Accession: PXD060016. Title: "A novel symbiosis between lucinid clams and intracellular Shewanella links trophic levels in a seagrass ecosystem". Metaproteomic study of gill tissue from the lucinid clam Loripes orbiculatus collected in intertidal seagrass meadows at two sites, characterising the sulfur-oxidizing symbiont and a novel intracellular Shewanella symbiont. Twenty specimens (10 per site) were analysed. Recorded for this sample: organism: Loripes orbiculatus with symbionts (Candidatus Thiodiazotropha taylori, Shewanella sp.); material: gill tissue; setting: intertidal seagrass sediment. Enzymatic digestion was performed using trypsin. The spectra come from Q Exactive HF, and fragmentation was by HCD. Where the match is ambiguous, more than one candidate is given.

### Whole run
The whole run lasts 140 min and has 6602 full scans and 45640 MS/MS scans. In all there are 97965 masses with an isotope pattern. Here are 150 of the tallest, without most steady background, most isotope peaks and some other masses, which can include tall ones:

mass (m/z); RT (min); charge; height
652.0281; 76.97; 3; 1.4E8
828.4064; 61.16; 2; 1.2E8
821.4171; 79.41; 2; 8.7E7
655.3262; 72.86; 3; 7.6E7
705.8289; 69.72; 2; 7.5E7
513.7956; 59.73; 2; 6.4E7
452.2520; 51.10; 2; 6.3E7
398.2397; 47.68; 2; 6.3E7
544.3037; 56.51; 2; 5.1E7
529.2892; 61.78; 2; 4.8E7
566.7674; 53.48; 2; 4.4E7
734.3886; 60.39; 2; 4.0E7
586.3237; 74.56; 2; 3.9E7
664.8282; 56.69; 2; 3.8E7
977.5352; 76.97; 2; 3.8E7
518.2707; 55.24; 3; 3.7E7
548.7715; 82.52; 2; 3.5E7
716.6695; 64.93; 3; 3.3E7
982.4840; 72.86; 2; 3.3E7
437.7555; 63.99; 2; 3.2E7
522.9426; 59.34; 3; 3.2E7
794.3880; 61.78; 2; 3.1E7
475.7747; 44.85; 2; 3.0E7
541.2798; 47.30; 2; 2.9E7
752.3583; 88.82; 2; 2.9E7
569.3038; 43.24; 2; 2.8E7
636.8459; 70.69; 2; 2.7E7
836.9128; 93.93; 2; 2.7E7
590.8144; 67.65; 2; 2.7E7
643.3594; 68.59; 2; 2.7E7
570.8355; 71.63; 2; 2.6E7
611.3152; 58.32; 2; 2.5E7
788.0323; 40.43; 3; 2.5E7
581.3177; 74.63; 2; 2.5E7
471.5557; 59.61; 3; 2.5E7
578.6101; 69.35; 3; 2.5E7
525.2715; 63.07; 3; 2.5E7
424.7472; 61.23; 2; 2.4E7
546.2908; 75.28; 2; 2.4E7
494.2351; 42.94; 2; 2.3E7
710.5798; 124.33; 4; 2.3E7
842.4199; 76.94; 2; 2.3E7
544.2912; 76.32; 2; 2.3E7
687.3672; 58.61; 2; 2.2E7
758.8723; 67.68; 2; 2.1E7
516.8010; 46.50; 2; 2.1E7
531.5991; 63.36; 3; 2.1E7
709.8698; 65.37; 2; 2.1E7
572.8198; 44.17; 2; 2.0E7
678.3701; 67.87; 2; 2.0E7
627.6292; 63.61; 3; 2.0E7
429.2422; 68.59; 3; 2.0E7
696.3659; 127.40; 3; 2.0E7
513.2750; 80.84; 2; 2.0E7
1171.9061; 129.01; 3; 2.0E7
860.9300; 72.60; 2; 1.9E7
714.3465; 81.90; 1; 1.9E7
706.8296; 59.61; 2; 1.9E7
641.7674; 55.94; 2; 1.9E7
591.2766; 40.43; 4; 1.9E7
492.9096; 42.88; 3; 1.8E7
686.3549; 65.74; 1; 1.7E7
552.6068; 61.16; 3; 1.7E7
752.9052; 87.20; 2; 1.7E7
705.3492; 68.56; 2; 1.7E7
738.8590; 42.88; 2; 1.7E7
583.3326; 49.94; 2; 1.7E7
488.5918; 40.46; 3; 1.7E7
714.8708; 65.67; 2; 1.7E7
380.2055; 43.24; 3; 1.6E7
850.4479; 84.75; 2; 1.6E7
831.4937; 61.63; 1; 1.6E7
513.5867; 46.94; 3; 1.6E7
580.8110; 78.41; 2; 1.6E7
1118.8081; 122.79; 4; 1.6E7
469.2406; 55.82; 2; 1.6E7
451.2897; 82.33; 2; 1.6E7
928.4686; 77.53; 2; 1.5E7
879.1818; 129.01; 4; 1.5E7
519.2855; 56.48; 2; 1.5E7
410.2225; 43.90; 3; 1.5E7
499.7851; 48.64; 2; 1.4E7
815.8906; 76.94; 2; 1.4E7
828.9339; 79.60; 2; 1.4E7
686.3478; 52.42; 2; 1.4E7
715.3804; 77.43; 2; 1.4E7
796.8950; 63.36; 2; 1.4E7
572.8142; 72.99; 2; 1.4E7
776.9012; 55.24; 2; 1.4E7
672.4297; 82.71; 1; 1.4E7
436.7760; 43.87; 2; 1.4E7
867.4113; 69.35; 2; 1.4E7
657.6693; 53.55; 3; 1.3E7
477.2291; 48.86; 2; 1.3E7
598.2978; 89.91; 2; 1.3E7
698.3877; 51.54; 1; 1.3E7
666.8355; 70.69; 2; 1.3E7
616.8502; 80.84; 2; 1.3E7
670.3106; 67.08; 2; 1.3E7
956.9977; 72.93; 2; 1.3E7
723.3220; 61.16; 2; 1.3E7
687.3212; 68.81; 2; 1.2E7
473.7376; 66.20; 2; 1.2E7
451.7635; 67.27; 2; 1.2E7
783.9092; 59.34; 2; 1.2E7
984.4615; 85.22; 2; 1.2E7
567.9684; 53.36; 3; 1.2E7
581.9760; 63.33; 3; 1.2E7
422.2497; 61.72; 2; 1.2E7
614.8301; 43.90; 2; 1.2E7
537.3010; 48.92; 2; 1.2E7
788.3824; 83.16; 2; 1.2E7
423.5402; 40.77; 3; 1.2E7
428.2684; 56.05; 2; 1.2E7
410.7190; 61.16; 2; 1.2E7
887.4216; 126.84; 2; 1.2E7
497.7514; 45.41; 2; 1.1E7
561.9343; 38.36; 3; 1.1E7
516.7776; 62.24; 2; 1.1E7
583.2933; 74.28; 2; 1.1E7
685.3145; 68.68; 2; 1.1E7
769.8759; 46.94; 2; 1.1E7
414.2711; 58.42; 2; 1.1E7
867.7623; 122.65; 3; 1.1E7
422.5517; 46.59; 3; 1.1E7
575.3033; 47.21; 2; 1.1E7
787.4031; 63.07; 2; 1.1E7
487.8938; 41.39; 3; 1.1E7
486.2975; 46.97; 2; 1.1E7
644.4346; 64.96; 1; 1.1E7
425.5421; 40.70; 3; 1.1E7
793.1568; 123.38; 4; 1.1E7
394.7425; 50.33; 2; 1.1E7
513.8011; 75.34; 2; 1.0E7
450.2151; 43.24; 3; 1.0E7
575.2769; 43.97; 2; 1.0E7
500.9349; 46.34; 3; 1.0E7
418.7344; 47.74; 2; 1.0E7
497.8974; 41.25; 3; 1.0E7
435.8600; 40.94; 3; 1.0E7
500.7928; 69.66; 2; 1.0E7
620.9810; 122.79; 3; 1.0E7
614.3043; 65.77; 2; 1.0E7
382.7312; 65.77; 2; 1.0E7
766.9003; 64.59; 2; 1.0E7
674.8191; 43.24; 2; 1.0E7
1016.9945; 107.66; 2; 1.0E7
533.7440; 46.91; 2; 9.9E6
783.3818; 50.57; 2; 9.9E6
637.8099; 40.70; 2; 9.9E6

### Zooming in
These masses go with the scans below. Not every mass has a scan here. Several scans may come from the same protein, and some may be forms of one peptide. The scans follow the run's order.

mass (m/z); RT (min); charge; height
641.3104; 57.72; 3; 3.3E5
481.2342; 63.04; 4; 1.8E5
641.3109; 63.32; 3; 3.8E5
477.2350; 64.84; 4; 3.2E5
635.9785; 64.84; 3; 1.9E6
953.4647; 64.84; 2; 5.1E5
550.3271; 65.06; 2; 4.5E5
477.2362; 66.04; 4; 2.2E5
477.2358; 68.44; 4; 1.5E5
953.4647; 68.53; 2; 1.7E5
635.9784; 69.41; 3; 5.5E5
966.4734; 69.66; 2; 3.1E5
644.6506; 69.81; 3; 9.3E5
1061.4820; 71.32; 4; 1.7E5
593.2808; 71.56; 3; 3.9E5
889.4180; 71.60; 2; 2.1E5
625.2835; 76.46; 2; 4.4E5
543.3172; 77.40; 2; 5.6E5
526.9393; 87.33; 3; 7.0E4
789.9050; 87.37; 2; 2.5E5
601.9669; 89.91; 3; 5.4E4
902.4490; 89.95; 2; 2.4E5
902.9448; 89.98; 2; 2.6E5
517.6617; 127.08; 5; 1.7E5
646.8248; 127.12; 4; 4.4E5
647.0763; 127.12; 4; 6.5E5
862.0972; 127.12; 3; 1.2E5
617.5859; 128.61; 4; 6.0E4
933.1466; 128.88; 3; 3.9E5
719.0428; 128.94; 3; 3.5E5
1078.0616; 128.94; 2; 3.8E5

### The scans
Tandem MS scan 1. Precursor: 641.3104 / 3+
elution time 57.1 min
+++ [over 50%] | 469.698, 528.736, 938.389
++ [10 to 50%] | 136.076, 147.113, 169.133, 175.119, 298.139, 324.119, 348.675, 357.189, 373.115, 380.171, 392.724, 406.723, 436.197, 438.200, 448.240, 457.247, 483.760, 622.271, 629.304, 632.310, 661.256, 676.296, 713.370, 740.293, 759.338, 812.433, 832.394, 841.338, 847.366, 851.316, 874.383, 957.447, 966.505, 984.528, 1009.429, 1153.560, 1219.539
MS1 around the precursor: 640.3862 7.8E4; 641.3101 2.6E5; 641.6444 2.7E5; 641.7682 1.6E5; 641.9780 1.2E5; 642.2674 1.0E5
Suggested sequence: KGHYLNVTAPTADEM(+15.99)MK [50%]; else KGHYLNVTAPTADEMM(+15.99)K [40%]
The peaks do not settle the modification site.
Annotation for the first candidate:
| m/z | ion |
|---|---|
| 136.076 | Imm-Y |
| 147.113 | y1 |
| 348.675 | b6-NH3^2 |
| 357.189 | b6^2 |
| 406.723 | b7^2 |
| 448.240 | b8-H2O^2 |
| 457.247 | b8^2 |
| 469.698 | y8^2 |
| 483.760 | b9-H2O^2 |
| 676.296 | y6-CH4SO |
| 713.370 | b6 |
| 740.293 | y6 |
| 812.433 | b7 |
| 841.338 | y7 |
| 938.389 | y8 |
| 966.505 | b9-H2O |
| 984.528 | b9 |
| 1009.429 | y9 |

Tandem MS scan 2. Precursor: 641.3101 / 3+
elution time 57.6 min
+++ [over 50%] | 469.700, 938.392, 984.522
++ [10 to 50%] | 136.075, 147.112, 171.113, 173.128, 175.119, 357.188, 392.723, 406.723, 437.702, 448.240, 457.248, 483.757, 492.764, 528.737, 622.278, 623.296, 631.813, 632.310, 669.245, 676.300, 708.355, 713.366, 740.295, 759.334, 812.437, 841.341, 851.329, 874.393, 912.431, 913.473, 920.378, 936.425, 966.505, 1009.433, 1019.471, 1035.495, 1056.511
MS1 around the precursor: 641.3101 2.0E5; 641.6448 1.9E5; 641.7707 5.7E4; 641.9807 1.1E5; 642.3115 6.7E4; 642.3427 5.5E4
Suggested sequence: KGHYLNVTAPTADEM(+15.99)MK [55%]; else KGHYLNVTAPTADEMM(+15.99)K [45%]
The peaks do not settle the modification site.
Annotation for the first candidate:
| m/z | ion |
|---|---|
| 136.075 | Imm-Y |
| 147.112 | y1 |
| 357.188 | b6^2 |
| 406.723 | b7^2 |
| 437.702 | y8-CH4SO^2 |
| 448.240 | b8-H2O^2 |
| 457.248 | b8^2 |
| 469.700 | y8^2 |
| 483.757 | b9-H2O^2 |
| 492.764 | b9^2 |
| 713.366 | b6 |
| 740.295 | y6 |
| 812.437 | b7 |
| 841.341 | y7 |
| 874.393 | y8-CH4SO |
| 913.473 | b8 |
| 920.378 | y8-H2O |
| 938.392 | y8 |
| 966.505 | b9-H2O |
| 984.522 | b9 |
| 1009.433 | y9 |

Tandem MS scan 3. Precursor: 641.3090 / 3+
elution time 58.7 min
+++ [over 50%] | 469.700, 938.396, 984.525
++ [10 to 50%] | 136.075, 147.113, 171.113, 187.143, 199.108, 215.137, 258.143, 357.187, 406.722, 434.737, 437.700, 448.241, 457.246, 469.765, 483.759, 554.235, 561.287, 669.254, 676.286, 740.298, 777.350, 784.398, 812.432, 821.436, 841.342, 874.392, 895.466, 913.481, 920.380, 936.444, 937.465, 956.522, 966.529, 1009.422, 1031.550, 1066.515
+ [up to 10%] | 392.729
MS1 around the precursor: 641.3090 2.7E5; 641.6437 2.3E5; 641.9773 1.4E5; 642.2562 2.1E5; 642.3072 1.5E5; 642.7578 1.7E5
Suggested sequence: KGHYLNVTAPTADEM(+15.99)MK [50%]; else KGHYLNVTAPTADEMM(+15.99)K [50%]
The peaks do not settle the modification site.
Annotation for the first candidate:
| m/z | ion |
|---|---|
| 136.075 | Imm-Y |
| 147.113 | y1 |
| 171.113 | PT-CO internal |
| 199.108 | PT internal |
| 357.187 | b6^2 |
| 406.722 | b7^2 |
| 437.700 | y8-CH4SO^2 |
| 448.241 | b8-H2O^2 |
| 457.246 | b8^2 |
| 469.700 | y8^2 |
| 483.759 | b9-H2O^2 |
| 554.235 | y4 |
| 669.254 | y5 |
| 740.298 | y6 |
| 812.432 | b7 |
| 841.342 | y7 |
| 874.392 | y8-CH4SO |
| 895.466 | b8-H2O |
| 913.481 | b8 |
| 920.380 | y8-H2O |
| 938.396 | y8 |
| 956.522 | a9 |
| 966.529 | b9-H2O |
| 984.525 | b9 |
| 1009.422 | y9 |

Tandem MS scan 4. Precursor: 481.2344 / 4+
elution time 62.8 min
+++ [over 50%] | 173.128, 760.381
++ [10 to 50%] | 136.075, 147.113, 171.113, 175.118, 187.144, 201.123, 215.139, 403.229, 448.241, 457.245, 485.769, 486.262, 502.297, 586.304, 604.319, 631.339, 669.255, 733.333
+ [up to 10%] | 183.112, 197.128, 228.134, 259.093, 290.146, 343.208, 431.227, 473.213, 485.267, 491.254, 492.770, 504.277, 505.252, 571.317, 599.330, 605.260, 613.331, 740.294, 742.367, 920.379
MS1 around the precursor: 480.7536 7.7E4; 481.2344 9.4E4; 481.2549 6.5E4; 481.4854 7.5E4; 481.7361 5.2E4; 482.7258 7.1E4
Suggested sequence: KGHYLNVTAPTADEM(+15.99)MK [50%]; else KGHYLNVTAPTADEMM(+15.99)K [35%]
The peaks do not settle the modification site.
Annotation for the first candidate:
| m/z | ion |
|---|---|
| 136.075 | Imm-Y |
| 147.113 | y1 |
| 448.241 | b8-H2O^2 |
| 457.245 | b8^2 |
| 492.770 | b9^2 |
| 599.330 | b5 |
| 605.260 | y5-CH4SO |
| 669.255 | y5 |
| 740.294 | y6 |
| 920.379 | y8-H2O |

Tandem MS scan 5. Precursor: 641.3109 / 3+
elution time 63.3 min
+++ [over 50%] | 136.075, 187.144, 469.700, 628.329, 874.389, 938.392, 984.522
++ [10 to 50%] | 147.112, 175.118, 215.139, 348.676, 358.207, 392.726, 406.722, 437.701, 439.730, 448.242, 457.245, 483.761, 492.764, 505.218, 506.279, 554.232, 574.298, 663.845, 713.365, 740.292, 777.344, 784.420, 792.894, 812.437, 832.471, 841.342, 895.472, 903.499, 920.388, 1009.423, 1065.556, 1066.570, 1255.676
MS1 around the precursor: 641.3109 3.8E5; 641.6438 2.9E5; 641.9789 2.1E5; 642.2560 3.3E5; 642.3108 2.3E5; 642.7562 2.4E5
Suggested sequence: KGHYLNVTAPTADEM(+15.99)MK [50%]; else KGHYLNVTAPTADEMM(+15.99)K [50%]
The peaks do not settle the modification site.
Annotation for the first candidate:
| m/z | ion |
|---|---|
| 136.075 | Imm-Y |
| 147.112 | y1 |
| 348.676 | b6-NH3^2 |
| 406.722 | b7^2 |
| 437.701 | y8-CH4SO^2 |
| 448.242 | b8-H2O^2 |
| 457.245 | b8^2 |
| 469.700 | y8^2 |
| 483.761 | b9-H2O^2 |
| 492.764 | b9^2 |
| 505.218 | y9^2 |
| 554.232 | y4 |
| 713.365 | b6 |
| 740.292 | y6 |
| 777.344 | y7-CH4SO |
| 812.437 | b7 |
| 841.342 | y7 |
| 874.389 | y8-CH4SO |
| 895.472 | b8-H2O |
| 920.388 | y8-H2O |
| 938.392 | y8 |
| 984.522 | b9 |
| 1009.423 | y9 |

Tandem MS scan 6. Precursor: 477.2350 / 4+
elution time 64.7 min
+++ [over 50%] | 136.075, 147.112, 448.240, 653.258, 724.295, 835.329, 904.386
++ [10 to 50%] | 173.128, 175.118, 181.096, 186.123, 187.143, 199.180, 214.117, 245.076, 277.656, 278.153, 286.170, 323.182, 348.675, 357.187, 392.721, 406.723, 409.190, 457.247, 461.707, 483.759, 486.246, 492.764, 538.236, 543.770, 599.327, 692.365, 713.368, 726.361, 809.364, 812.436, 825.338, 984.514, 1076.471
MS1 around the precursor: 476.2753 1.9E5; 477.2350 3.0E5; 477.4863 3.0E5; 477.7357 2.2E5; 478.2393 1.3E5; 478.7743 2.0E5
Suggested sequence: KGHYLNVTAPTADEMMK [99%]
Annotation:
| m/z | ion |
|---|---|
| 136.075 | Imm-Y |
| 147.112 | y1 |
| 186.123 | b2 |
| 214.117 | NV internal |
| 245.076 | DE internal |
| 278.153 | y2 |
| 323.182 | b3 |
| 348.675 | b6-NH3^2 |
| 357.187 | b6^2 |
| 406.723 | b7^2 |
| 409.190 | y3 |
| 448.240 | b8-H2O^2 |
| 457.247 | b8^2 |
| 461.707 | y8^2 |
| 483.759 | b9-H2O^2 |
| 486.246 | b4 |
| 492.764 | b9^2 |
| 538.236 | y4 |
| 599.327 | b5 |
| 653.258 | y5 |
| 713.368 | b6 |
| 724.295 | y6 |
| 812.436 | b7 |
| 825.338 | y7 |
| 904.386 | y8-H2O |
| 984.514 | b9 |
| 1076.471 | y10-H2O |

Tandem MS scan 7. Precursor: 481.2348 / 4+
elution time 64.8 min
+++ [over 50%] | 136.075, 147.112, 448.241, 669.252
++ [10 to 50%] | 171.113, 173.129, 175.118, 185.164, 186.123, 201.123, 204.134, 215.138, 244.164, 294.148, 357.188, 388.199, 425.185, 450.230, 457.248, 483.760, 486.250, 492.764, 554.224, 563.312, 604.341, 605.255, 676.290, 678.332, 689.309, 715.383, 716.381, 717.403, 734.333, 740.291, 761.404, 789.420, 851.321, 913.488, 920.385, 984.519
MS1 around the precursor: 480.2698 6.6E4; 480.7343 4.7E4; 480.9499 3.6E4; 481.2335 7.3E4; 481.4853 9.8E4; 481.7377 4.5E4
Compared with scan 6, this peptide measures about 16.00 Da heavier. Shared peaks include that scan's b2, b4, b6^2, b8^2, b9, b9^2 and y1. Moved by the same mass: that scan's y2 to 294.148, y3 to 425.185, y4 to 554.224, y5 to 669.252, y6 to 740.291.
Suggested sequence: KGHYLNVTAPTADEMM(+15.99)K [90%]; else KGHYLNVTAPTADEM(+15.99)MK [10%]
The peaks do not settle the modification site.
Annotation for the first candidate:
| m/z | ion |
|---|---|
| 136.075 | Imm-Y |
| 147.112 | y1 |
| 173.129 | VT-CO internal |
| 186.123 | b2 |
| 201.123 | VT internal |
| 294.148 | y2 |
| 357.188 | b6^2 |
| 425.185 | y3 |
| 448.241 | b8-H2O^2 |
| 457.248 | b8^2 |
| 483.760 | b9-H2O^2 |
| 486.250 | b4 |
| 492.764 | b9^2 |
| 554.224 | y4 |
| 605.255 | y5-CH4SO |
| 669.252 | y5 |
| 676.290 | y6-CH4SO |
| 740.291 | y6 |
| 913.488 | b8 |
| 920.385 | y8-H2O |
| 984.519 | b9 |

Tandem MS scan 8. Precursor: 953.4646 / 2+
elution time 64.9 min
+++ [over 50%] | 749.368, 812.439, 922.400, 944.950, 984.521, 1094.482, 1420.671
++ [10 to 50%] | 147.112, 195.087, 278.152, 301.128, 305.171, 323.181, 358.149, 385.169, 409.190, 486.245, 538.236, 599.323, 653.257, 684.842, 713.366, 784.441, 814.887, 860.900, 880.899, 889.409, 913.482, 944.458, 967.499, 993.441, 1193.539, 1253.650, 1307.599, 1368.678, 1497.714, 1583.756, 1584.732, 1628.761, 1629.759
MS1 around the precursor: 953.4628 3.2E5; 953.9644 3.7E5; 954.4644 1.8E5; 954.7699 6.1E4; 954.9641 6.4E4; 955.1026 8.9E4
Same neutral mass as scan 6, in a different charge state and at about the same time. The peaks in common include scan 6's b6, b7, b9, y1, y2, y3, y4 and y5.
Suggested sequence: KGHYLNVTAPTADEMMK [99%]
Annotation:
| m/z | ion |
|---|---|
| 147.112 | y1 |
| 195.087 | GH internal |
| 278.152 | y2 |
| 301.128 | HY internal |
| 305.171 | b3-H2O |
| 323.181 | b3 |
| 358.149 | GHY internal |
| 385.169 | PTAD internal |
| 409.190 | y3 |
| 486.245 | b4 |
| 538.236 | y4 |
| 599.323 | b5 |
| 653.257 | y5 |
| 684.842 | b13^2 |
| 713.366 | b6 |
| 749.368 | b14^2 |
| 784.441 | a7 |
| 812.439 | b7 |
| 814.887 | b15^2 |
| 860.900 | y15^2 |
| 880.899 | y16-NH3^2 |
| 889.409 | y16^2 |
| 913.482 | b8 |
| 922.400 | y8 |
| 944.458 | parent-H2O^2 |
| 944.950 | parent-NH3^2 |
| 967.499 | b9-NH3 |
| 984.521 | b9 |
| 993.441 | y9 |
| 1094.482 | y10 |
| 1193.539 | y11 |
| 1253.650 | b12 |
| 1307.599 | y12 |
| 1368.678 | b13 |
| 1420.671 | y13 |
| 1497.714 | b14 |
| 1583.756 | y14 |
| 1628.761 | b15 |
| 1629.759 | b15+i |

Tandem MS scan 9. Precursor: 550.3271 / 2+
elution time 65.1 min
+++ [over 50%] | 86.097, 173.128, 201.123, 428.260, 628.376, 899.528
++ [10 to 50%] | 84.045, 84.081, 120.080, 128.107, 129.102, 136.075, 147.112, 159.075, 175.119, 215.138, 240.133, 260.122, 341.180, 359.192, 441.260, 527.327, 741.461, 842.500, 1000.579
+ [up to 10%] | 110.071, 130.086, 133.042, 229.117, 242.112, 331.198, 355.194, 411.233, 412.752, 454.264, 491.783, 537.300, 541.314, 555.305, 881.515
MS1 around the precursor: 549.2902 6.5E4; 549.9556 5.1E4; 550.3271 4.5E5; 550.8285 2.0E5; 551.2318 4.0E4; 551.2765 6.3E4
Suggested sequence: VTGTLTVPVGR [99%]
Annotation:
| m/z | ion |
|---|---|
| 86.097 | Imm-L/I |
| 159.075 | TG internal |
| 173.128 | a2 |
| 175.119 | y1 |
| 201.123 | b2 |
| 215.138 | TL internal |
| 240.133 | b3-H2O |
| 242.112 | TGT-H2O internal |
| 260.122 | TGT internal |
| 331.198 | a4 |
| 341.180 | b4-H2O |
| 359.192 | b4 |
| 411.233 | y4-NH3 |
| 412.752 | y8-H2O^2 |
| 428.260 | y4 |
| 441.260 | y9-H2O^2 |
| 454.264 | b5-H2O |
| 491.783 | y10-H2O^2 |
| 527.327 | y5 |
| 628.376 | y6 |
| 741.461 | y7 |
| 842.500 | y8 |
| 881.515 | y9-H2O |
| 899.528 | y9 |
| 1000.579 | y10 |

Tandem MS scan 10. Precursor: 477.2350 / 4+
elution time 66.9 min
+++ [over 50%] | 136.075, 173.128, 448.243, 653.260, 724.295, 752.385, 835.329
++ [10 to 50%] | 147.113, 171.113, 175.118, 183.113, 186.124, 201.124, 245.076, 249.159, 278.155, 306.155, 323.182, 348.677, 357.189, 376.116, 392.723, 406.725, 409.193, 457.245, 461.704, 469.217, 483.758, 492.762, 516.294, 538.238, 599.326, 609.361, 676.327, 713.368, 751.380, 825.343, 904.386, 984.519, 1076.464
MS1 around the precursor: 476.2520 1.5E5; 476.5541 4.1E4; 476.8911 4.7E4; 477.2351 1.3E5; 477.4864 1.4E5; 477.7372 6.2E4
Same precursor as scan 6, but 2 min later. Shared peaks include that scan's y1, y2, y3, y4, y5, y6, y7 and y8^2.
Suggested sequence: KGHYLNVTAPTADEMMK [99%]
Annotation:
| m/z | ion |
|---|---|
| 136.075 | Imm-Y |
| 147.113 | y1 |
| 173.128 | VT-CO internal |
| 183.113 | VT-H2O internal |
| 186.124 | b2 |
| 201.124 | VT internal |
| 245.076 | DE internal |
| 278.155 | y2 |
| 306.155 | b3-NH3 |
| 323.182 | b3 |
| 348.677 | b6-NH3^2 |
| 357.189 | b6^2 |
| 376.116 | DEM internal |
| 406.725 | b7^2 |
| 409.193 | y3 |
| 448.243 | b8-H2O^2 |
| 457.245 | b8^2 |
| 461.704 | y8^2 |
| 469.217 | b4-NH3 |
| 483.758 | b9-H2O^2 |
| 492.762 | b9^2 |
| 538.238 | y4 |
| 599.326 | b5 |
| 653.260 | y5 |
| 676.327 | b13-NH3^2 |
| 713.368 | b6 |
| 724.295 | y6 |
| 825.343 | y7 |
| 904.386 | y8-H2O |
| 984.519 | b9 |
| 1076.464 | y10-H2O |

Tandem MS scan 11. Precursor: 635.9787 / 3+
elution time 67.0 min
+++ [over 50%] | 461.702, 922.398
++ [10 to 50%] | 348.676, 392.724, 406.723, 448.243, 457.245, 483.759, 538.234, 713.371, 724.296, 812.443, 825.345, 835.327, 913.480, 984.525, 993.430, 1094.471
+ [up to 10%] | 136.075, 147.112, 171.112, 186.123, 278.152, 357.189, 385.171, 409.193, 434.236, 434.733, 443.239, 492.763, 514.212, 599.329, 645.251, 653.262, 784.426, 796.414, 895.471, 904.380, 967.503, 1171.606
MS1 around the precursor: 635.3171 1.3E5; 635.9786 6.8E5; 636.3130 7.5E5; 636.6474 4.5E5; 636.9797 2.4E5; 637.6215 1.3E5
The same neutral mass as scan 8, at another charge, but 2 min later. Shared peaks include scan 8's b9, y1, y2, y3, y4, y5, y8 and y9.
Suggested sequence: KGHYLNVTAPTADEMMK [99%]
Annotation:
| m/z | ion |
|---|---|
| 136.075 | Imm-Y |
| 147.112 | y1 |
| 186.123 | b2 |
| 278.152 | y2 |
| 348.676 | b6-NH3^2 |
| 357.189 | b6^2 |
| 385.171 | PTAD internal |
| 406.723 | b7^2 |
| 409.193 | y3 |
| 448.243 | b8-H2O^2 |
| 457.245 | b8^2 |
| 461.702 | y8^2 |
| 483.759 | b9-H2O^2 |
| 492.763 | b9^2 |
| 514.212 | PTADE internal |
| 538.234 | y4 |
| 599.329 | b5 |
| 645.251 | PTADEM internal |
| 653.262 | y5 |
| 713.371 | b6 |
| 724.296 | y6 |
| 812.443 | b7 |
| 825.345 | y7 |
| 895.471 | b8-H2O |
| 904.380 | y8-H2O |
| 913.480 | b8 |
| 922.398 | y8 |
| 967.503 | b9-NH3 |
| 984.525 | b9 |
| 993.430 | y9 |

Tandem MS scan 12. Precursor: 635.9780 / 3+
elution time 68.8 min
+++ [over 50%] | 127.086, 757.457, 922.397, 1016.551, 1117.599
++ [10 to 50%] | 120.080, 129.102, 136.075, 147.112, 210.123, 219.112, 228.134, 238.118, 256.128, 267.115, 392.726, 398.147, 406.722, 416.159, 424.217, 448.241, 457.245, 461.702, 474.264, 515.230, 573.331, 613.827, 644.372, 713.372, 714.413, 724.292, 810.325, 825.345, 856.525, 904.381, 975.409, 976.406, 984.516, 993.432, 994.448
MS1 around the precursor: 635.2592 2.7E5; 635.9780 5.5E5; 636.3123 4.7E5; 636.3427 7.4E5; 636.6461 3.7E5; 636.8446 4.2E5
Same neutral mass as scan 6, in a different charge state, but 4 min later. The peaks in common include that scan's b6, b7^2, b8^2, b9, y1, y6, y7 and y8^2.
Suggested sequence: KGHYLNVTAPTADEMMK [90%]
Annotation:
| m/z | ion |
|---|---|
| 129.102 | y1-H2O |
| 136.075 | Imm-Y |
| 147.112 | y1 |
| 406.722 | b7^2 |
| 448.241 | b8-H2O^2 |
| 457.245 | b8^2 |
| 461.702 | y8^2 |
| 713.372 | b6 |
| 724.292 | y6 |
| 825.345 | y7 |
| 904.381 | y8-H2O |
| 922.397 | y8 |
| 976.406 | y9-NH3 |
| 984.516 | b9 |
| 993.432 | y9 |

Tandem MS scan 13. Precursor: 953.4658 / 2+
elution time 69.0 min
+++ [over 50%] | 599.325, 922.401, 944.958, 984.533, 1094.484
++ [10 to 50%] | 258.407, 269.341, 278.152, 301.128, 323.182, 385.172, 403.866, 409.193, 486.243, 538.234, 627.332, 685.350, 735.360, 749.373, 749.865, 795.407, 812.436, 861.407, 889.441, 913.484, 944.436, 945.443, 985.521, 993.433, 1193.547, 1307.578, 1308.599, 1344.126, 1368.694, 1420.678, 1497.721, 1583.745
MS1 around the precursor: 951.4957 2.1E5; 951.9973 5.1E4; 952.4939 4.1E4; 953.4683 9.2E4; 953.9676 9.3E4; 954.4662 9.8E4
The same precursor as scan 8, but 4 min later. Shared peaks include that scan's y4, y8, y9, y10, y11, y12, y13 and y14.
Suggested sequence: KGHYLNVTAPTADEMMK [99%]
Annotation:
| m/z | ion |
|---|---|
| 278.152 | y2 |
| 301.128 | HY internal |
| 323.182 | b3 |
| 385.172 | PTAD internal |
| 409.193 | y3 |
| 486.243 | b4 |
| 538.234 | y4 |
| 599.325 | b5 |
| 627.332 | b12^2 |
| 749.373 | b14^2 |
| 795.407 | b7-NH3 |
| 812.436 | b7 |
| 913.484 | b8 |
| 922.401 | y8 |
| 944.958 | parent-NH3^2 |
| 984.533 | b9 |
| 993.433 | y9 |
| 1094.484 | y10 |
| 1193.547 | y11 |
| 1307.578 | y12 |
| 1368.694 | b13 |
| 1420.678 | y13 |
| 1497.721 | b14 |
| 1583.745 | y14 |

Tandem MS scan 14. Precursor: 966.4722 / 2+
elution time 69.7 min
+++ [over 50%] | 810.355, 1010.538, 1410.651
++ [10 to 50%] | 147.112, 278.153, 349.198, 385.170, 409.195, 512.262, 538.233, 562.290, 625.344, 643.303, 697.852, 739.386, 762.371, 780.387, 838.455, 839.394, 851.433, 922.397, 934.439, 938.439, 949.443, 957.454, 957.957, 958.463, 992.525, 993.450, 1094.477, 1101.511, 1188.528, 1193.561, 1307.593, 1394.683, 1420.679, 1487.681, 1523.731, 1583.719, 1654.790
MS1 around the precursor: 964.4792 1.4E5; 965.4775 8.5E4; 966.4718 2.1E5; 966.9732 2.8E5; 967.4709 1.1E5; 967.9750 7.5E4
Compared with scan 13, this peptide measures about 26.01 Da heavier. Shared peaks include scan 13's y4, y8, y9, y10, y11, y12, y13 and y14. Moved by the same mass: scan 13's b3 to 349.198, b4 to 512.262, b5 to 625.344, b7 to 838.455, b9 to 1010.538.
Suggested sequence: (+26.02)-KGHYLNVTAPTADEMMK [85%]; else other [15%]
Annotation:
| m/z | ion |
|---|---|
| 147.112 | y1 |
| 278.153 | y2 |
| 349.198 | b3 |
| 385.170 | PTAD internal |
| 409.195 | y3 |
| 512.262 | b4 |
| 538.233 | y4 |
| 625.344 | b5 |
| 697.852 | b13^2 |
| 739.386 | b6 |
| 762.371 | b14^2 |
| 838.455 | b7 |
| 922.397 | y8 |
| 957.454 | parent-H2O^2 |
| 957.957 | parent-NH3^2 |
| 958.463 | parent-NH3^2+i |
| 992.525 | b9-H2O |
| 993.450 | y9 |
| 1010.538 | b9 |
| 1094.477 | y10 |
| 1193.561 | y11 |
| 1307.593 | y12 |
| 1394.683 | b13 |
| 1420.679 | y13 |
| 1523.731 | b14 |
| 1583.719 | y14 |
| 1654.790 | b15 |

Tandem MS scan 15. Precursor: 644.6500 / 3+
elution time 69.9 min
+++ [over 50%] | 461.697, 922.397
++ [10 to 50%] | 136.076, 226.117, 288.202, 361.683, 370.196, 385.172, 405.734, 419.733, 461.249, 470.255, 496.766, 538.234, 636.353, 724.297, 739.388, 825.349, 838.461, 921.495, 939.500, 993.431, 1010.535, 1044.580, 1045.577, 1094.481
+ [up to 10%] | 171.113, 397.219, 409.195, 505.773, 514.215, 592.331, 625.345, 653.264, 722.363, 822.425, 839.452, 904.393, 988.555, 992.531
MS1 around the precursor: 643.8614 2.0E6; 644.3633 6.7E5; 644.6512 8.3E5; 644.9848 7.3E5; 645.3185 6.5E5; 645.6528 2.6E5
Same neutral mass as scan 14, in a different charge state and at about the same time. Shared peaks include that scan's b6, b7, b9, y3, y4, y8, y9 and y10.
Suggested sequence: (+26.02)-KGHYLNVTAPTADEMMK [85%]; else other [15%]
Annotation:
| m/z | ion |
|---|---|
| 136.076 | Imm-Y |
| 361.683 | b6-NH3^2 |
| 370.196 | b6^2 |
| 385.172 | PTAD internal |
| 409.195 | y3 |
| 419.733 | b7^2 |
| 461.249 | b8-H2O^2 |
| 461.697 | y8^2 |
| 470.255 | b8^2 |
| 496.766 | b9-H2O^2 |
| 505.773 | b9^2 |
| 514.215 | PTADE internal |
| 538.234 | y4 |
| 625.345 | b5 |
| 653.264 | y5 |
| 722.363 | b6-NH3 |
| 724.297 | y6 |
| 739.388 | b6 |
| 825.349 | y7 |
| 838.461 | b7 |
| 904.393 | y8-H2O |
| 921.495 | b8-H2O |
| 922.397 | y8 |
| 939.500 | b8 |
| 992.531 | b9-H2O |
| 993.431 | y9 |
| 1010.535 | b9 |
| 1094.481 | y10 |

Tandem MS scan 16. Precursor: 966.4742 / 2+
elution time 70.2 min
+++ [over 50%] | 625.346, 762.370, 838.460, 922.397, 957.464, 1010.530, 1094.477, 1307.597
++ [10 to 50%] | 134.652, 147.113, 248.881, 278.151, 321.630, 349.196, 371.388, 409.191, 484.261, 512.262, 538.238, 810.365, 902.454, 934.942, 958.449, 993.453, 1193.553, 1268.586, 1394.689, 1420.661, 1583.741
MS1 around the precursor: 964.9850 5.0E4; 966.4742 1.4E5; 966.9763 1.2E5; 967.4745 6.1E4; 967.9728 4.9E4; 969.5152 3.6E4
The same precursor as scan 14. Shared peaks include that scan's y4, y8, y9, y10, y11, y12, y13 and y14.
Suggested sequence: (+26.02)-KGHYLNVTAPTADEMMK [90%]
Annotation:
| m/z | ion |
|---|---|
| 147.113 | y1 |
| 278.151 | y2 |
| 349.196 | b3 |
| 409.191 | y3 |
| 512.262 | b4 |
| 538.238 | y4 |
| 625.346 | b5 |
| 762.370 | b14^2 |
| 838.460 | b7 |
| 922.397 | y8 |
| 957.464 | parent-H2O^2 |
| 993.453 | y9 |
| 1010.530 | b9 |
| 1094.477 | y10 |
| 1193.553 | y11 |
| 1307.597 | y12 |
| 1394.689 | b13 |
| 1420.661 | y13 |
| 1583.741 | y14 |

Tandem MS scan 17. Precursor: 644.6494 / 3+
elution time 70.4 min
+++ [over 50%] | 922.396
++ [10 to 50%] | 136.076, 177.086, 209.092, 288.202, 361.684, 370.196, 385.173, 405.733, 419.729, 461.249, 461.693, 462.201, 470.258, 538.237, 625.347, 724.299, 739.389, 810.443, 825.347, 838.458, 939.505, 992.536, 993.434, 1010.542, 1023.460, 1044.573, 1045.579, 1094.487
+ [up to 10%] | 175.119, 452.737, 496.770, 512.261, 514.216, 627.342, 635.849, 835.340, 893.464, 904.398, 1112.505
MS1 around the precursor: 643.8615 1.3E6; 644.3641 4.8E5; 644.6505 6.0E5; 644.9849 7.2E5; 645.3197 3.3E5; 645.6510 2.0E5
The same precursor as scan 15 and at about the same time. The peaks in common include scan 15's b8^2, b9, y4, y6, y7, y8, y9 and y10.
Suggested sequence: (+26.02)-KGHYLNVTAPTADEMMK [80%]; else other [20%]
Annotation:
| m/z | ion |
|---|---|
| 136.076 | Imm-Y |
| 361.684 | b6-NH3^2 |
| 370.196 | b6^2 |
| 385.173 | PTAD internal |
| 419.729 | b7^2 |
| 461.249 | b8-H2O^2 |
| 470.258 | b8^2 |
| 496.770 | b9-H2O^2 |
| 512.261 | b4 |
| 514.216 | PTADE internal |
| 538.237 | y4 |
| 625.347 | b5 |
| 724.299 | y6 |
| 739.389 | b6 |
| 825.347 | y7 |
| 838.458 | b7 |
| 904.398 | y8-H2O |
| 922.396 | y8 |
| 939.505 | b8 |
| 992.536 | b9-H2O |
| 993.434 | y9 |
| 1010.542 | b9 |
| 1094.487 | y10 |

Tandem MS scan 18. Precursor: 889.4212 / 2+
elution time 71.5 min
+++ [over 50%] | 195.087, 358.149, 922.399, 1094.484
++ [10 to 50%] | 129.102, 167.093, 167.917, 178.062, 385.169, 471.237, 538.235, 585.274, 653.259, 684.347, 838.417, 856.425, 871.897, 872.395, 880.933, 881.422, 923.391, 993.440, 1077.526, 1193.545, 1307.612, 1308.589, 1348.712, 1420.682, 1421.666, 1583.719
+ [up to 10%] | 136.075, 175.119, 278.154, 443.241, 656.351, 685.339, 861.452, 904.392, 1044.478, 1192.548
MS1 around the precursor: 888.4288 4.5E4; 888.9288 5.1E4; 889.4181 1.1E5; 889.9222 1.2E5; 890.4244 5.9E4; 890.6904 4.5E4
Against scan 6, this peptide measures about 128.08 Da lighter. Recurring here: that scan's y2, y4 and y5. Shifted by that mass: that scan's b5 to 471.237 (b4 here), b6 to 585.274 (b5 here), b7 to 684.347 (b6 here), b9 to 856.425 (b8 here).
Suggested sequence: GHYLNVTAPTADEMMK [99%]
Annotation:
| m/z | ion |
|---|---|
| 129.102 | y1-H2O |
| 136.075 | Imm-Y |
| 167.093 | a2 |
| 195.087 | b2 |
| 278.154 | y2 |
| 358.149 | b3 |
| 385.169 | PTAD internal |
| 443.241 | a4 |
| 471.237 | b4 |
| 538.235 | y4 |
| 585.274 | b5 |
| 653.259 | y5 |
| 656.351 | a6 |
| 684.347 | b6 |
| 838.417 | b8-H2O |
| 856.425 | b8 |
| 904.392 | y8-H2O |
| 922.399 | y8 |
| 993.440 | y9 |
| 1094.484 | y10 |
| 1193.545 | y11 |
| 1307.612 | y12 |
| 1420.682 | y13 |
| 1583.719 | y14 |

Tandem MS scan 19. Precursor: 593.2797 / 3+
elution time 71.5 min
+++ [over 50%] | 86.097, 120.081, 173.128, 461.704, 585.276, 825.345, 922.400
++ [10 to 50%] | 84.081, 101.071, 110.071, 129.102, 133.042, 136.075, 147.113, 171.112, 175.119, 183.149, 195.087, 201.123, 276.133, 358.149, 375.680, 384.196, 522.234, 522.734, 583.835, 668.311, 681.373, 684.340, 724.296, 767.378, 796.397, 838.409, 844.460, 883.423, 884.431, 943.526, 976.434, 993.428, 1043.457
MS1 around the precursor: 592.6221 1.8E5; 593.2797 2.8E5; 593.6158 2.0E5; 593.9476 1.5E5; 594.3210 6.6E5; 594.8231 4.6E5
The same neutral mass as scan 18, at another charge and at about the same time. Recurring here: that scan's b2, b3, b5, b6, y8 and y9.
Suggested sequence: GHYLNVTAPTADEMMK [99%]
Annotation:
| m/z | ion |
|---|---|
| 84.081 | Imm-K-NH3 |
| 86.097 | Imm-L/I |
| 110.071 | Imm-H |
| 129.102 | y1-H2O |
| 136.075 | Imm-Y |
| 147.113 | y1 |
| 173.128 | VT-CO internal |
| 195.087 | b2 |
| 201.123 | VT internal |
| 358.149 | b3 |
| 384.196 | b7-H2O^2 |
| 461.704 | y8^2 |
| 585.276 | b5 |
| 684.340 | b6 |
| 724.296 | y6 |
| 767.378 | b7-H2O |
| 825.345 | y7 |
| 838.409 | b8-H2O |
| 922.400 | y8 |
| 993.428 | y9 |

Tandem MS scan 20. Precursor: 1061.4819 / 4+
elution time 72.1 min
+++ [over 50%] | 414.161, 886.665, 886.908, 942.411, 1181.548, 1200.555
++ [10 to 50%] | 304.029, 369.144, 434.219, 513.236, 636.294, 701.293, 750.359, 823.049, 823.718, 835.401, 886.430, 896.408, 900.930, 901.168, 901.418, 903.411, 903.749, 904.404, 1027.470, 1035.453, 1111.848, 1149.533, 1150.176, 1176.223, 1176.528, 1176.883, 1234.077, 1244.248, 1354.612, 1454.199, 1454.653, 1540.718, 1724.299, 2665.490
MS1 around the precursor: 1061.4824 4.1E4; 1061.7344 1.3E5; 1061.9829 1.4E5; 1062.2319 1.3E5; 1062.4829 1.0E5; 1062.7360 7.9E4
Suggested sequence: no reliable match

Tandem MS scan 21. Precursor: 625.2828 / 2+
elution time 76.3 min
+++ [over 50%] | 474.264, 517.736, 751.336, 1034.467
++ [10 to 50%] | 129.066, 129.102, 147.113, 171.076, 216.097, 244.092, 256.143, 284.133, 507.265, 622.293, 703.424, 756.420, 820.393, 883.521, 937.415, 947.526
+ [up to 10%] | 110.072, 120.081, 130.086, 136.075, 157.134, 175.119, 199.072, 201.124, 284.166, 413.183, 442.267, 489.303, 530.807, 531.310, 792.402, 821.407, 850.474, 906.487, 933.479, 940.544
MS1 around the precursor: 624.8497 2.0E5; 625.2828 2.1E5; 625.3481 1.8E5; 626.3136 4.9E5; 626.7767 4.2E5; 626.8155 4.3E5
Suggested sequence: TNPWEDFANR [98%]
Annotation:
| m/z | ion |
|---|---|
| 120.081 | Imm-F |
| 175.119 | y1 |
| 199.072 | b2-NH3 |
| 216.097 | b2 |
| 413.183 | PWE internal |
| 507.265 | y4 |
| 517.736 | y8^2 |
| 622.293 | y5 |
| 751.336 | y6 |
| 937.415 | y7 |
| 1034.467 | y8 |

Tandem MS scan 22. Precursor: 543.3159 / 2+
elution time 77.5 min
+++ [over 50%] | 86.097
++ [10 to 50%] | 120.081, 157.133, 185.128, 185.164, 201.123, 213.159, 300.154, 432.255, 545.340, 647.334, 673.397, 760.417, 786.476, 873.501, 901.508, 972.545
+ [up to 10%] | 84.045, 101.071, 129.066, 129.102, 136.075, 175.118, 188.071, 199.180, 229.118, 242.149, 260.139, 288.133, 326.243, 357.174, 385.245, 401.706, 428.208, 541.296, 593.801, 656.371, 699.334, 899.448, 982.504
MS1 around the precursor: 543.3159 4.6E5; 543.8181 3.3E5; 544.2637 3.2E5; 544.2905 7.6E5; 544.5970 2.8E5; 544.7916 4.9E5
Suggested sequence: IADIQIGSLR [90%]
Annotation:
| m/z | ion |
|---|---|
| 84.045 | Imm-Q-NH3 |
| 86.097 | Imm-L/I |
| 101.071 | Imm-Q |
| 157.133 | a2 |
| 175.118 | y1 |
| 185.128 | b2 |
| 201.123 | SL internal |
| 229.118 | DI internal |
| 242.149 | IQ internal |
| 300.154 | b3 |
| 357.174 | DIQ internal |
| 432.255 | y4 |
| 541.296 | b5 |
| 545.340 | y5 |
| 656.371 | y6-NH3 |
| 673.397 | y6 |
| 786.476 | y7 |
| 901.508 | y8 |
| 972.545 | y9 |

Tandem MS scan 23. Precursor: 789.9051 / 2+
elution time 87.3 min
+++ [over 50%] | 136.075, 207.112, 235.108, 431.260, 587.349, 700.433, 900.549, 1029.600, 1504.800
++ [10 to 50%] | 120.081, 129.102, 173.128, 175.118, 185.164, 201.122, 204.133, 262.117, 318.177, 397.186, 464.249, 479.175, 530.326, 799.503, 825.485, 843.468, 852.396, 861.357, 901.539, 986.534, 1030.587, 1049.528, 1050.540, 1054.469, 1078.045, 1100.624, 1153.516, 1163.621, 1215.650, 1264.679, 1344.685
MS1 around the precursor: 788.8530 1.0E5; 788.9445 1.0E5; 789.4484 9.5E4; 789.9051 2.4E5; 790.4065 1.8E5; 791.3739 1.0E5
Suggested sequence: AYEDAETVIGVINGK [99%]
Annotation:
| m/z | ion |
|---|---|
| 129.102 | y1-H2O |
| 136.075 | Imm-Y |
| 173.128 | TV-CO internal |
| 201.122 | TV internal |
| 204.133 | y2 |
| 207.112 | a2 |
| 235.108 | b2 |
| 318.177 | y3 |
| 431.260 | y4 |
| 479.175 | b4 |
| 530.326 | y5 |
| 587.349 | y6 |
| 700.433 | y7 |
| 799.503 | y8 |
| 861.357 | b8-H2O |
| 900.549 | y9 |
| 1029.600 | y10 |
| 1100.624 | y11 |
| 1215.650 | y12 |
| 1344.685 | y13 |

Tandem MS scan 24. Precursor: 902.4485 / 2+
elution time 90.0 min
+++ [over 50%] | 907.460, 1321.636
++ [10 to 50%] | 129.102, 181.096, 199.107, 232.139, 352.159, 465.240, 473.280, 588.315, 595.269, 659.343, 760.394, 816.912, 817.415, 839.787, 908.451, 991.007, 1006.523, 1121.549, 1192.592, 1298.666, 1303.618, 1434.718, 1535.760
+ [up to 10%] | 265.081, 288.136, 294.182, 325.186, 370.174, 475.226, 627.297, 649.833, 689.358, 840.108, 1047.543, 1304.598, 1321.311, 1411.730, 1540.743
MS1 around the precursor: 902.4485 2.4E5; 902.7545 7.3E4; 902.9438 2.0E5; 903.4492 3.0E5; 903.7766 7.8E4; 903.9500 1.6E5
Suggested sequence: GNPTIEADVFTADGAIGR [99%]
Annotation:
| m/z | ion |
|---|---|
| 181.096 | PT-H2O internal |
| 199.107 | PT internal |
| 232.139 | y2 |
| 352.159 | b4-H2O |
| 370.174 | b4 |
| 465.240 | b5-H2O |
| 473.280 | y5 |
| 588.315 | y6 |
| 595.269 | b6-NH3 |
| 627.297 | PTIEAD internal |
| 659.343 | y7 |
| 760.394 | y8 |
| 816.912 | y16^2 |
| 817.415 | y16^2+i |
| 907.460 | y9 |
| 1006.523 | y10 |
| 1121.549 | y11 |
| 1192.592 | y12 |
| 1303.618 | y13-H2O |
| 1304.598 | y13-NH3 |
| 1321.636 | y13 |
| 1434.718 | y14 |
| 1535.760 | y15 |

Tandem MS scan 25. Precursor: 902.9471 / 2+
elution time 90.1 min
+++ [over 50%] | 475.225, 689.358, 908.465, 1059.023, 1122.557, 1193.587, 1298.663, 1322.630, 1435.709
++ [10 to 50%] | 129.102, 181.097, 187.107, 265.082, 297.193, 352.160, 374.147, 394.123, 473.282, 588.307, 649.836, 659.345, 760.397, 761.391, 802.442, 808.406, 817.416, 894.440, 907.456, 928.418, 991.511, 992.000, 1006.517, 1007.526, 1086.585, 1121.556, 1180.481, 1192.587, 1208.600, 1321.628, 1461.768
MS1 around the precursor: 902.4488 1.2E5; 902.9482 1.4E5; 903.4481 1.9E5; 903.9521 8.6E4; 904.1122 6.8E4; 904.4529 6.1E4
Suggested sequence: GNPTIEADVFTADGAIGR isolated at M+1 [99%]
Annotation:
| m/z | ion |
|---|---|
| 352.160 | b4-H2O |
| 473.282 | y5 |
| 588.307 | y6 |
| 659.345 | y7 |
| 760.397 | y8 |
| 808.406 | y16-NH3^2 |
| 907.456 | y9 |
| 908.465 | y9+i |
| 1006.517 | y10 |
| 1007.526 | y10+i |
| 1121.556 | y11 |
| 1122.557 | y11+i |
| 1192.587 | y12 |
| 1193.587 | y12+i |
| 1321.628 | y13 |
| 1322.630 | y13+i |

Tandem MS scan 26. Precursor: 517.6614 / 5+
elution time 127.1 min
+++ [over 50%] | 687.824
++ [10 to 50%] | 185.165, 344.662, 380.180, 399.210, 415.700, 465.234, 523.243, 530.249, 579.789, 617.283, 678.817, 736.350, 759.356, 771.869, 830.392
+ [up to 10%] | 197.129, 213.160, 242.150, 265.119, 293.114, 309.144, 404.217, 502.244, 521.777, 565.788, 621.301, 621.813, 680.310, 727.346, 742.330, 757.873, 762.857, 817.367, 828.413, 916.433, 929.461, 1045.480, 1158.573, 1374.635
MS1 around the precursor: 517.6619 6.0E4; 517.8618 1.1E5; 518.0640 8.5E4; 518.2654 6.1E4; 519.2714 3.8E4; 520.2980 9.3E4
Suggested sequence: YELHHHVEITDPAIVAAASMSHR [99%]
Annotation:
| m/z | ion |
|---|---|
| 185.165 | IV-CO internal |
| 213.160 | IV internal |
| 242.150 | VAA internal |
| 265.119 | a2 |
| 293.114 | b2 |
| 309.144 | y5^2 |
| 344.662 | y6^2 |
| 380.180 | y7^2 |
| 399.210 | y3 |
| 404.217 | y12^3 |
| 415.700 | y8^2 |
| 465.234 | y9^2 |
| 521.777 | y10^2 |
| 523.243 | b8^2 |
| 530.249 | y4 |
| 579.789 | b9^2 |
| 617.283 | y5 |
| 621.301 | b10-H2O^2 |
| 678.817 | b11-H2O^2 |
| 680.310 | b5 |
| 687.824 | b11^2 |
| 727.346 | b12-H2O^2 |
| 736.350 | b12^2 |
| 742.330 | y7-NH3 |
| 759.356 | y7 |
| 762.857 | b13-H2O^2 |
| 771.869 | b13^2 |
| 817.367 | b6 |
| 828.413 | b14^2 |
| 830.392 | y8 |
| 916.433 | b7 |
| 929.461 | y9 |
| 1045.480 | b8 |
| 1158.573 | b9 |
| 1374.635 | b11 |

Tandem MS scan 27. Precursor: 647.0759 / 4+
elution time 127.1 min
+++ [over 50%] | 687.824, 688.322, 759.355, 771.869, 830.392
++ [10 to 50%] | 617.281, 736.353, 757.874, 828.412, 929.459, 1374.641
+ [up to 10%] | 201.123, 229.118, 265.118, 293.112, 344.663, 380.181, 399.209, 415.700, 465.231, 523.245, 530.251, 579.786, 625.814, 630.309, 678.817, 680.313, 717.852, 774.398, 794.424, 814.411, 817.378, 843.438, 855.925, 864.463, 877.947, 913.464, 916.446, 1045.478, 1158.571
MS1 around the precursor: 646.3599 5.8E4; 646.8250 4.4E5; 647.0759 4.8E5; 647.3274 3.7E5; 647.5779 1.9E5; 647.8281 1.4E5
Suggested sequence: YELHHHVEITDPAIVAAASMSHR isolated at M+1 [99%]
Annotation:
| m/z | ion |
|---|---|
| 201.123 | VE-CO internal |
| 229.118 | VE internal |
| 265.118 | a2 |
| 293.112 | b2 |
| 344.663 | y6^2 |
| 380.181 | y7^2 |
| 399.209 | y3 |
| 415.700 | y8^2 |
| 465.231 | y9^2 |
| 523.245 | b8^2 |
| 530.251 | y4 |
| 579.786 | b9^2 |
| 617.281 | y5 |
| 630.309 | b10^2 |
| 678.817 | b11-H2O^2 |
| 680.313 | b5 |
| 687.824 | b11^2 |
| 688.322 | y6 |
| 736.353 | b12^2 |
| 759.355 | y7 |
| 771.869 | b13^2 |
| 817.378 | b6 |
| 828.412 | b14^2 |
| 830.392 | y8 |
| 877.947 | b15^2 |
| 913.464 | b16^2 |
| 916.446 | b7 |
| 929.459 | y9 |
| 1045.478 | b8 |
| 1158.571 | b9 |
| 1374.641 | b11 |

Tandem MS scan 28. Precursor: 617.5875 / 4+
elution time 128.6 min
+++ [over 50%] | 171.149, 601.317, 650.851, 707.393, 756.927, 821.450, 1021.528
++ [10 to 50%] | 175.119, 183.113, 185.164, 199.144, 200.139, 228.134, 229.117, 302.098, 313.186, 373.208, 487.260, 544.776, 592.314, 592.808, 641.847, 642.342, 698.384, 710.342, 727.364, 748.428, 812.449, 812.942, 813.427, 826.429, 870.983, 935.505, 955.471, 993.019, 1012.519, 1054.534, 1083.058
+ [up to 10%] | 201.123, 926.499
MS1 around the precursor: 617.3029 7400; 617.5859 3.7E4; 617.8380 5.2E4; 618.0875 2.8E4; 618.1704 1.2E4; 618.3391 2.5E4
Suggested sequence: VVNLGDEVEVLVLDIDEERRR [99%]
Annotation:
| m/z | ion |
|---|---|
| 171.149 | a2 |
| 175.119 | y1 |
| 199.144 | b2 |
| 200.139 | NL-CO internal |
| 201.123 | EV-CO internal |
| 228.134 | NL internal |
| 229.117 | EV internal |
| 302.098 | GDE internal |
| 313.186 | b3 |
| 373.208 | y5^2 |
| 487.260 | y7^2 |
| 544.776 | y8^2 |
| 592.314 | y9-H2O^2 |
| 592.808 | y9-NH3^2 |
| 601.317 | y9^2 |
| 641.847 | y10-H2O^2 |
| 642.342 | y10-NH3^2 |
| 650.851 | y10^2 |
| 698.384 | y11-H2O^2 |
| 707.393 | y11^2 |
| 727.364 | b7 |
| 756.927 | y12^2 |
| 812.449 | y13-H2O^2 |
| 812.942 | y13-NH3^2 |
| 821.450 | y13^2 |
| 826.429 | b8 |
| 870.983 | y14^2 |
| 926.499 | y15-H2O^2 |
| 935.505 | y15^2 |
| 955.471 | b9 |
| 993.019 | y16^2 |
| 1012.519 | y17-H2O^2 |
| 1021.528 | y17^2 |
| 1054.534 | b10 |

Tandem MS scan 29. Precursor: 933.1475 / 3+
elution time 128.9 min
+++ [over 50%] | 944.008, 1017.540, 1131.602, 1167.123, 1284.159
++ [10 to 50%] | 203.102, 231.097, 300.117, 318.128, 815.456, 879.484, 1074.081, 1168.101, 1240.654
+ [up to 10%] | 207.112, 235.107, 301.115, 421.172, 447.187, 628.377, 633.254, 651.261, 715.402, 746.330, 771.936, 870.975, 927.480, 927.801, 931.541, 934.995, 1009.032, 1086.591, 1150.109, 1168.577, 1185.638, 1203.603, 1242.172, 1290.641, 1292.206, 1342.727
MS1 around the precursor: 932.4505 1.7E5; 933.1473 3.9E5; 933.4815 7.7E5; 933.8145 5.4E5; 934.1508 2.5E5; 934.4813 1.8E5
Suggested sequence: TESFADLFEQSLQQLEFRPGSIVR [99%]
Annotation:
| m/z | ion |
|---|---|
| 203.102 | a2 |
| 207.112 | SF-CO internal |
| 231.097 | b2 |
| 235.107 | SF internal |
| 300.117 | b3-H2O |
| 318.128 | b3 |
| 421.172 | SFAD internal |
| 447.187 | b4-H2O |
| 628.377 | y6 |
| 633.254 | b6-H2O |
| 651.261 | b6 |
| 715.402 | y12^2 |
| 746.330 | b7-H2O |
| 771.936 | y13^2 |
| 815.456 | y14^2 |
| 870.975 | y15-NH3^2 |
| 879.484 | y15^2 |
| 931.541 | y8 |
| 934.995 | y16-H2O^2 |
| 944.008 | y16^2 |
| 1009.032 | y17-NH3^2 |
| 1017.540 | y17^2 |
| 1074.081 | y18^2 |
| 1131.602 | y19^2 |
| 1167.123 | y20^2 |
| 1240.654 | y21^2 |
| 1284.159 | y22^2 |

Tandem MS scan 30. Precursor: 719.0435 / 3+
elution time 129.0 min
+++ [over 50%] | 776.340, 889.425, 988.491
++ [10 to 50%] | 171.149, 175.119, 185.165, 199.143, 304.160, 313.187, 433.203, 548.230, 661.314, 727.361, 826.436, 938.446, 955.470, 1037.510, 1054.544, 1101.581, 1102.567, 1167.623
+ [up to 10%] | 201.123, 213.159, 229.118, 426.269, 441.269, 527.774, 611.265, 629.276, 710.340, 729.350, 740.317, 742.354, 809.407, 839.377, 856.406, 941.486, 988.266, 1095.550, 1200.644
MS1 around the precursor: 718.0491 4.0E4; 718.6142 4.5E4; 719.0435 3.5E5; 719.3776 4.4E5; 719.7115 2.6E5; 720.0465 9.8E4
Against scan 28, the neutral mass is about 312.21 Da lighter. Shared peaks include scan 28's b2, b3, b7, b8, b9, b10 and y1.
Suggested sequence: VVNLGDEVEVLVLDIDEER [99%]
Annotation:
| m/z | ion |
|---|---|
| 171.149 | a2 |
| 175.119 | y1 |
| 185.165 | VL-CO internal |
| 199.143 | b2 |
| 201.123 | EV-CO internal |
| 213.159 | VL internal |
| 229.118 | EV internal |
| 304.160 | y2 |
| 313.187 | b3 |
| 426.269 | b4 |
| 433.203 | y3 |
| 441.269 | VEVL internal |
| 548.230 | y4 |
| 661.314 | y5 |
| 710.340 | b7-NH3 |
| 727.361 | b7 |
| 776.340 | y6 |
| 809.407 | b8-NH3 |
| 826.436 | b8 |
| 889.425 | y7 |
| 938.446 | b9-NH3 |
| 955.470 | b9 |
| 988.491 | y8 |
| 1037.510 | b10-NH3 |
| 1054.544 | b10 |
| 1101.581 | y9 |
| 1167.623 | b11 |
| 1200.644 | y10 |

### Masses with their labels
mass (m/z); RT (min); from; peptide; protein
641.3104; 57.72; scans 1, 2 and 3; KGHYLNVTAPTADEM(+15.99)MK (site uncertain); Form I ribulose bisphosphate carboxylase large subunit (A0A9E4N5G2)
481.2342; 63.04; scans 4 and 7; KGHYLNVTAPTADEMM(+15.99)K (site uncertain); Form I ribulose bisphosphate carboxylase large subunit (A0A9E4N5G2)
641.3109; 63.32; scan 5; KGHYLNVTAPTADEM(+15.99)MK (site uncertain); Form I ribulose bisphosphate carboxylase large subunit (A0A9E4N5G2)
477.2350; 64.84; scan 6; KGHYLNVTAPTADEMMK; Form I ribulose bisphosphate carboxylase large subunit (A0A9E4N5G2)
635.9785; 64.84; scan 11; KGHYLNVTAPTADEMMK; Form I ribulose bisphosphate carboxylase large subunit (A0A9E4N5G2)
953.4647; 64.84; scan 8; KGHYLNVTAPTADEMMK; Form I ribulose bisphosphate carboxylase large subunit (A0A9E4N5G2)
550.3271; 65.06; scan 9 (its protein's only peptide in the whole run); VTGTLTVPVGR; asd (rests on one peptide)
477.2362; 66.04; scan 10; KGHYLNVTAPTADEMMK; Form I ribulose bisphosphate carboxylase large subunit (A0A9E4N5G2)
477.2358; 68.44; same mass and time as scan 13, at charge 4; KGHYLNVTAPTADEMMK; Form I ribulose bisphosphate carboxylase large subunit (A0A9E4N5G2)
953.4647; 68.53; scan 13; KGHYLNVTAPTADEMMK; Form I ribulose bisphosphate carboxylase large subunit (A0A9E4N5G2)
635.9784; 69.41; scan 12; KGHYLNVTAPTADEMMK; Form I ribulose bisphosphate carboxylase large subunit (A0A9E4N5G2)
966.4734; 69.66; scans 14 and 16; (+26.02)-KGHYLNVTAPTADEMMK; Form I ribulose bisphosphate carboxylase large subunit (A0A9E4N5G2)
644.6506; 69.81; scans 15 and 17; (+26.02)-KGHYLNVTAPTADEMMK; Form I ribulose bisphosphate carboxylase large subunit (A0A9E4N5G2)
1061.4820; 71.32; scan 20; no label; -
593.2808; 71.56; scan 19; GHYLNVTAPTADEMMK; Form I ribulose bisphosphate carboxylase large subunit (A0A9E4N5G2)
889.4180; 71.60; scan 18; GHYLNVTAPTADEMMK; Form I ribulose bisphosphate carboxylase large subunit (A0A9E4N5G2)
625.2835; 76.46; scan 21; TNPWEDFANR; rpsA
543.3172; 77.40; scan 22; IADIQIGSLR; -
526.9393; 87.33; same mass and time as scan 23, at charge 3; AYEDAETVIGVINGK; rpsA
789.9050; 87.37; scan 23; AYEDAETVIGVINGK; rpsA
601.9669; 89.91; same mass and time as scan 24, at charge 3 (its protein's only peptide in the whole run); GNPTIEADVFTADGAIGR; eno (rests on one peptide)
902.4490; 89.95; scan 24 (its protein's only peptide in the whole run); GNPTIEADVFTADGAIGR; eno (rests on one peptide)
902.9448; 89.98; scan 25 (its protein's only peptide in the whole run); GNPTIEADVFTADGAIGR isolated at M+1; eno (rests on one peptide)
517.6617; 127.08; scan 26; YELHHHVEITDPAIVAAASMSHR; -
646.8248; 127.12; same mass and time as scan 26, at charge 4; YELHHHVEITDPAIVAAASMSHR; -
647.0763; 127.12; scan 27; YELHHHVEITDPAIVAAASMSHR isolated at M+1; -
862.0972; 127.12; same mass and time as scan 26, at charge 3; YELHHHVEITDPAIVAAASMSHR; -
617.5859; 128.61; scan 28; VVNLGDEVEVLVLDIDEERRR; rpsA
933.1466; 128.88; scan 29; TESFADLFEQSLQQLEFRPGSIVR; rpsA
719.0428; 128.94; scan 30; VVNLGDEVEVLVLDIDEER; rpsA
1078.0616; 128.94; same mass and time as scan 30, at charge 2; VVNLGDEVEVLVLDIDEER; rpsA

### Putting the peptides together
- Scans 1, 2, 3, 4, 5, 6, 7, 8, 10, 11, 12, 13, 14, 15, 16, 18 and 19: 2 peptides of Form I ribulose bisphosphate carboxylase large subunit (JAZ07_16005, A0A9E4N5G2, Candidatus Thiodiazotropha). These scans cover residues 228-244 of its 316 residues. Scan 17 may belong here too.
- Scans 21, 23, 28, 29 and 30: 5 peptides of 30S ribosomal protein S1 (rpsA, A0A380BV58, Shewanella algae). These scans cover residues 11-34, 110-124, 330-350 and 360-369 of its 564 residues.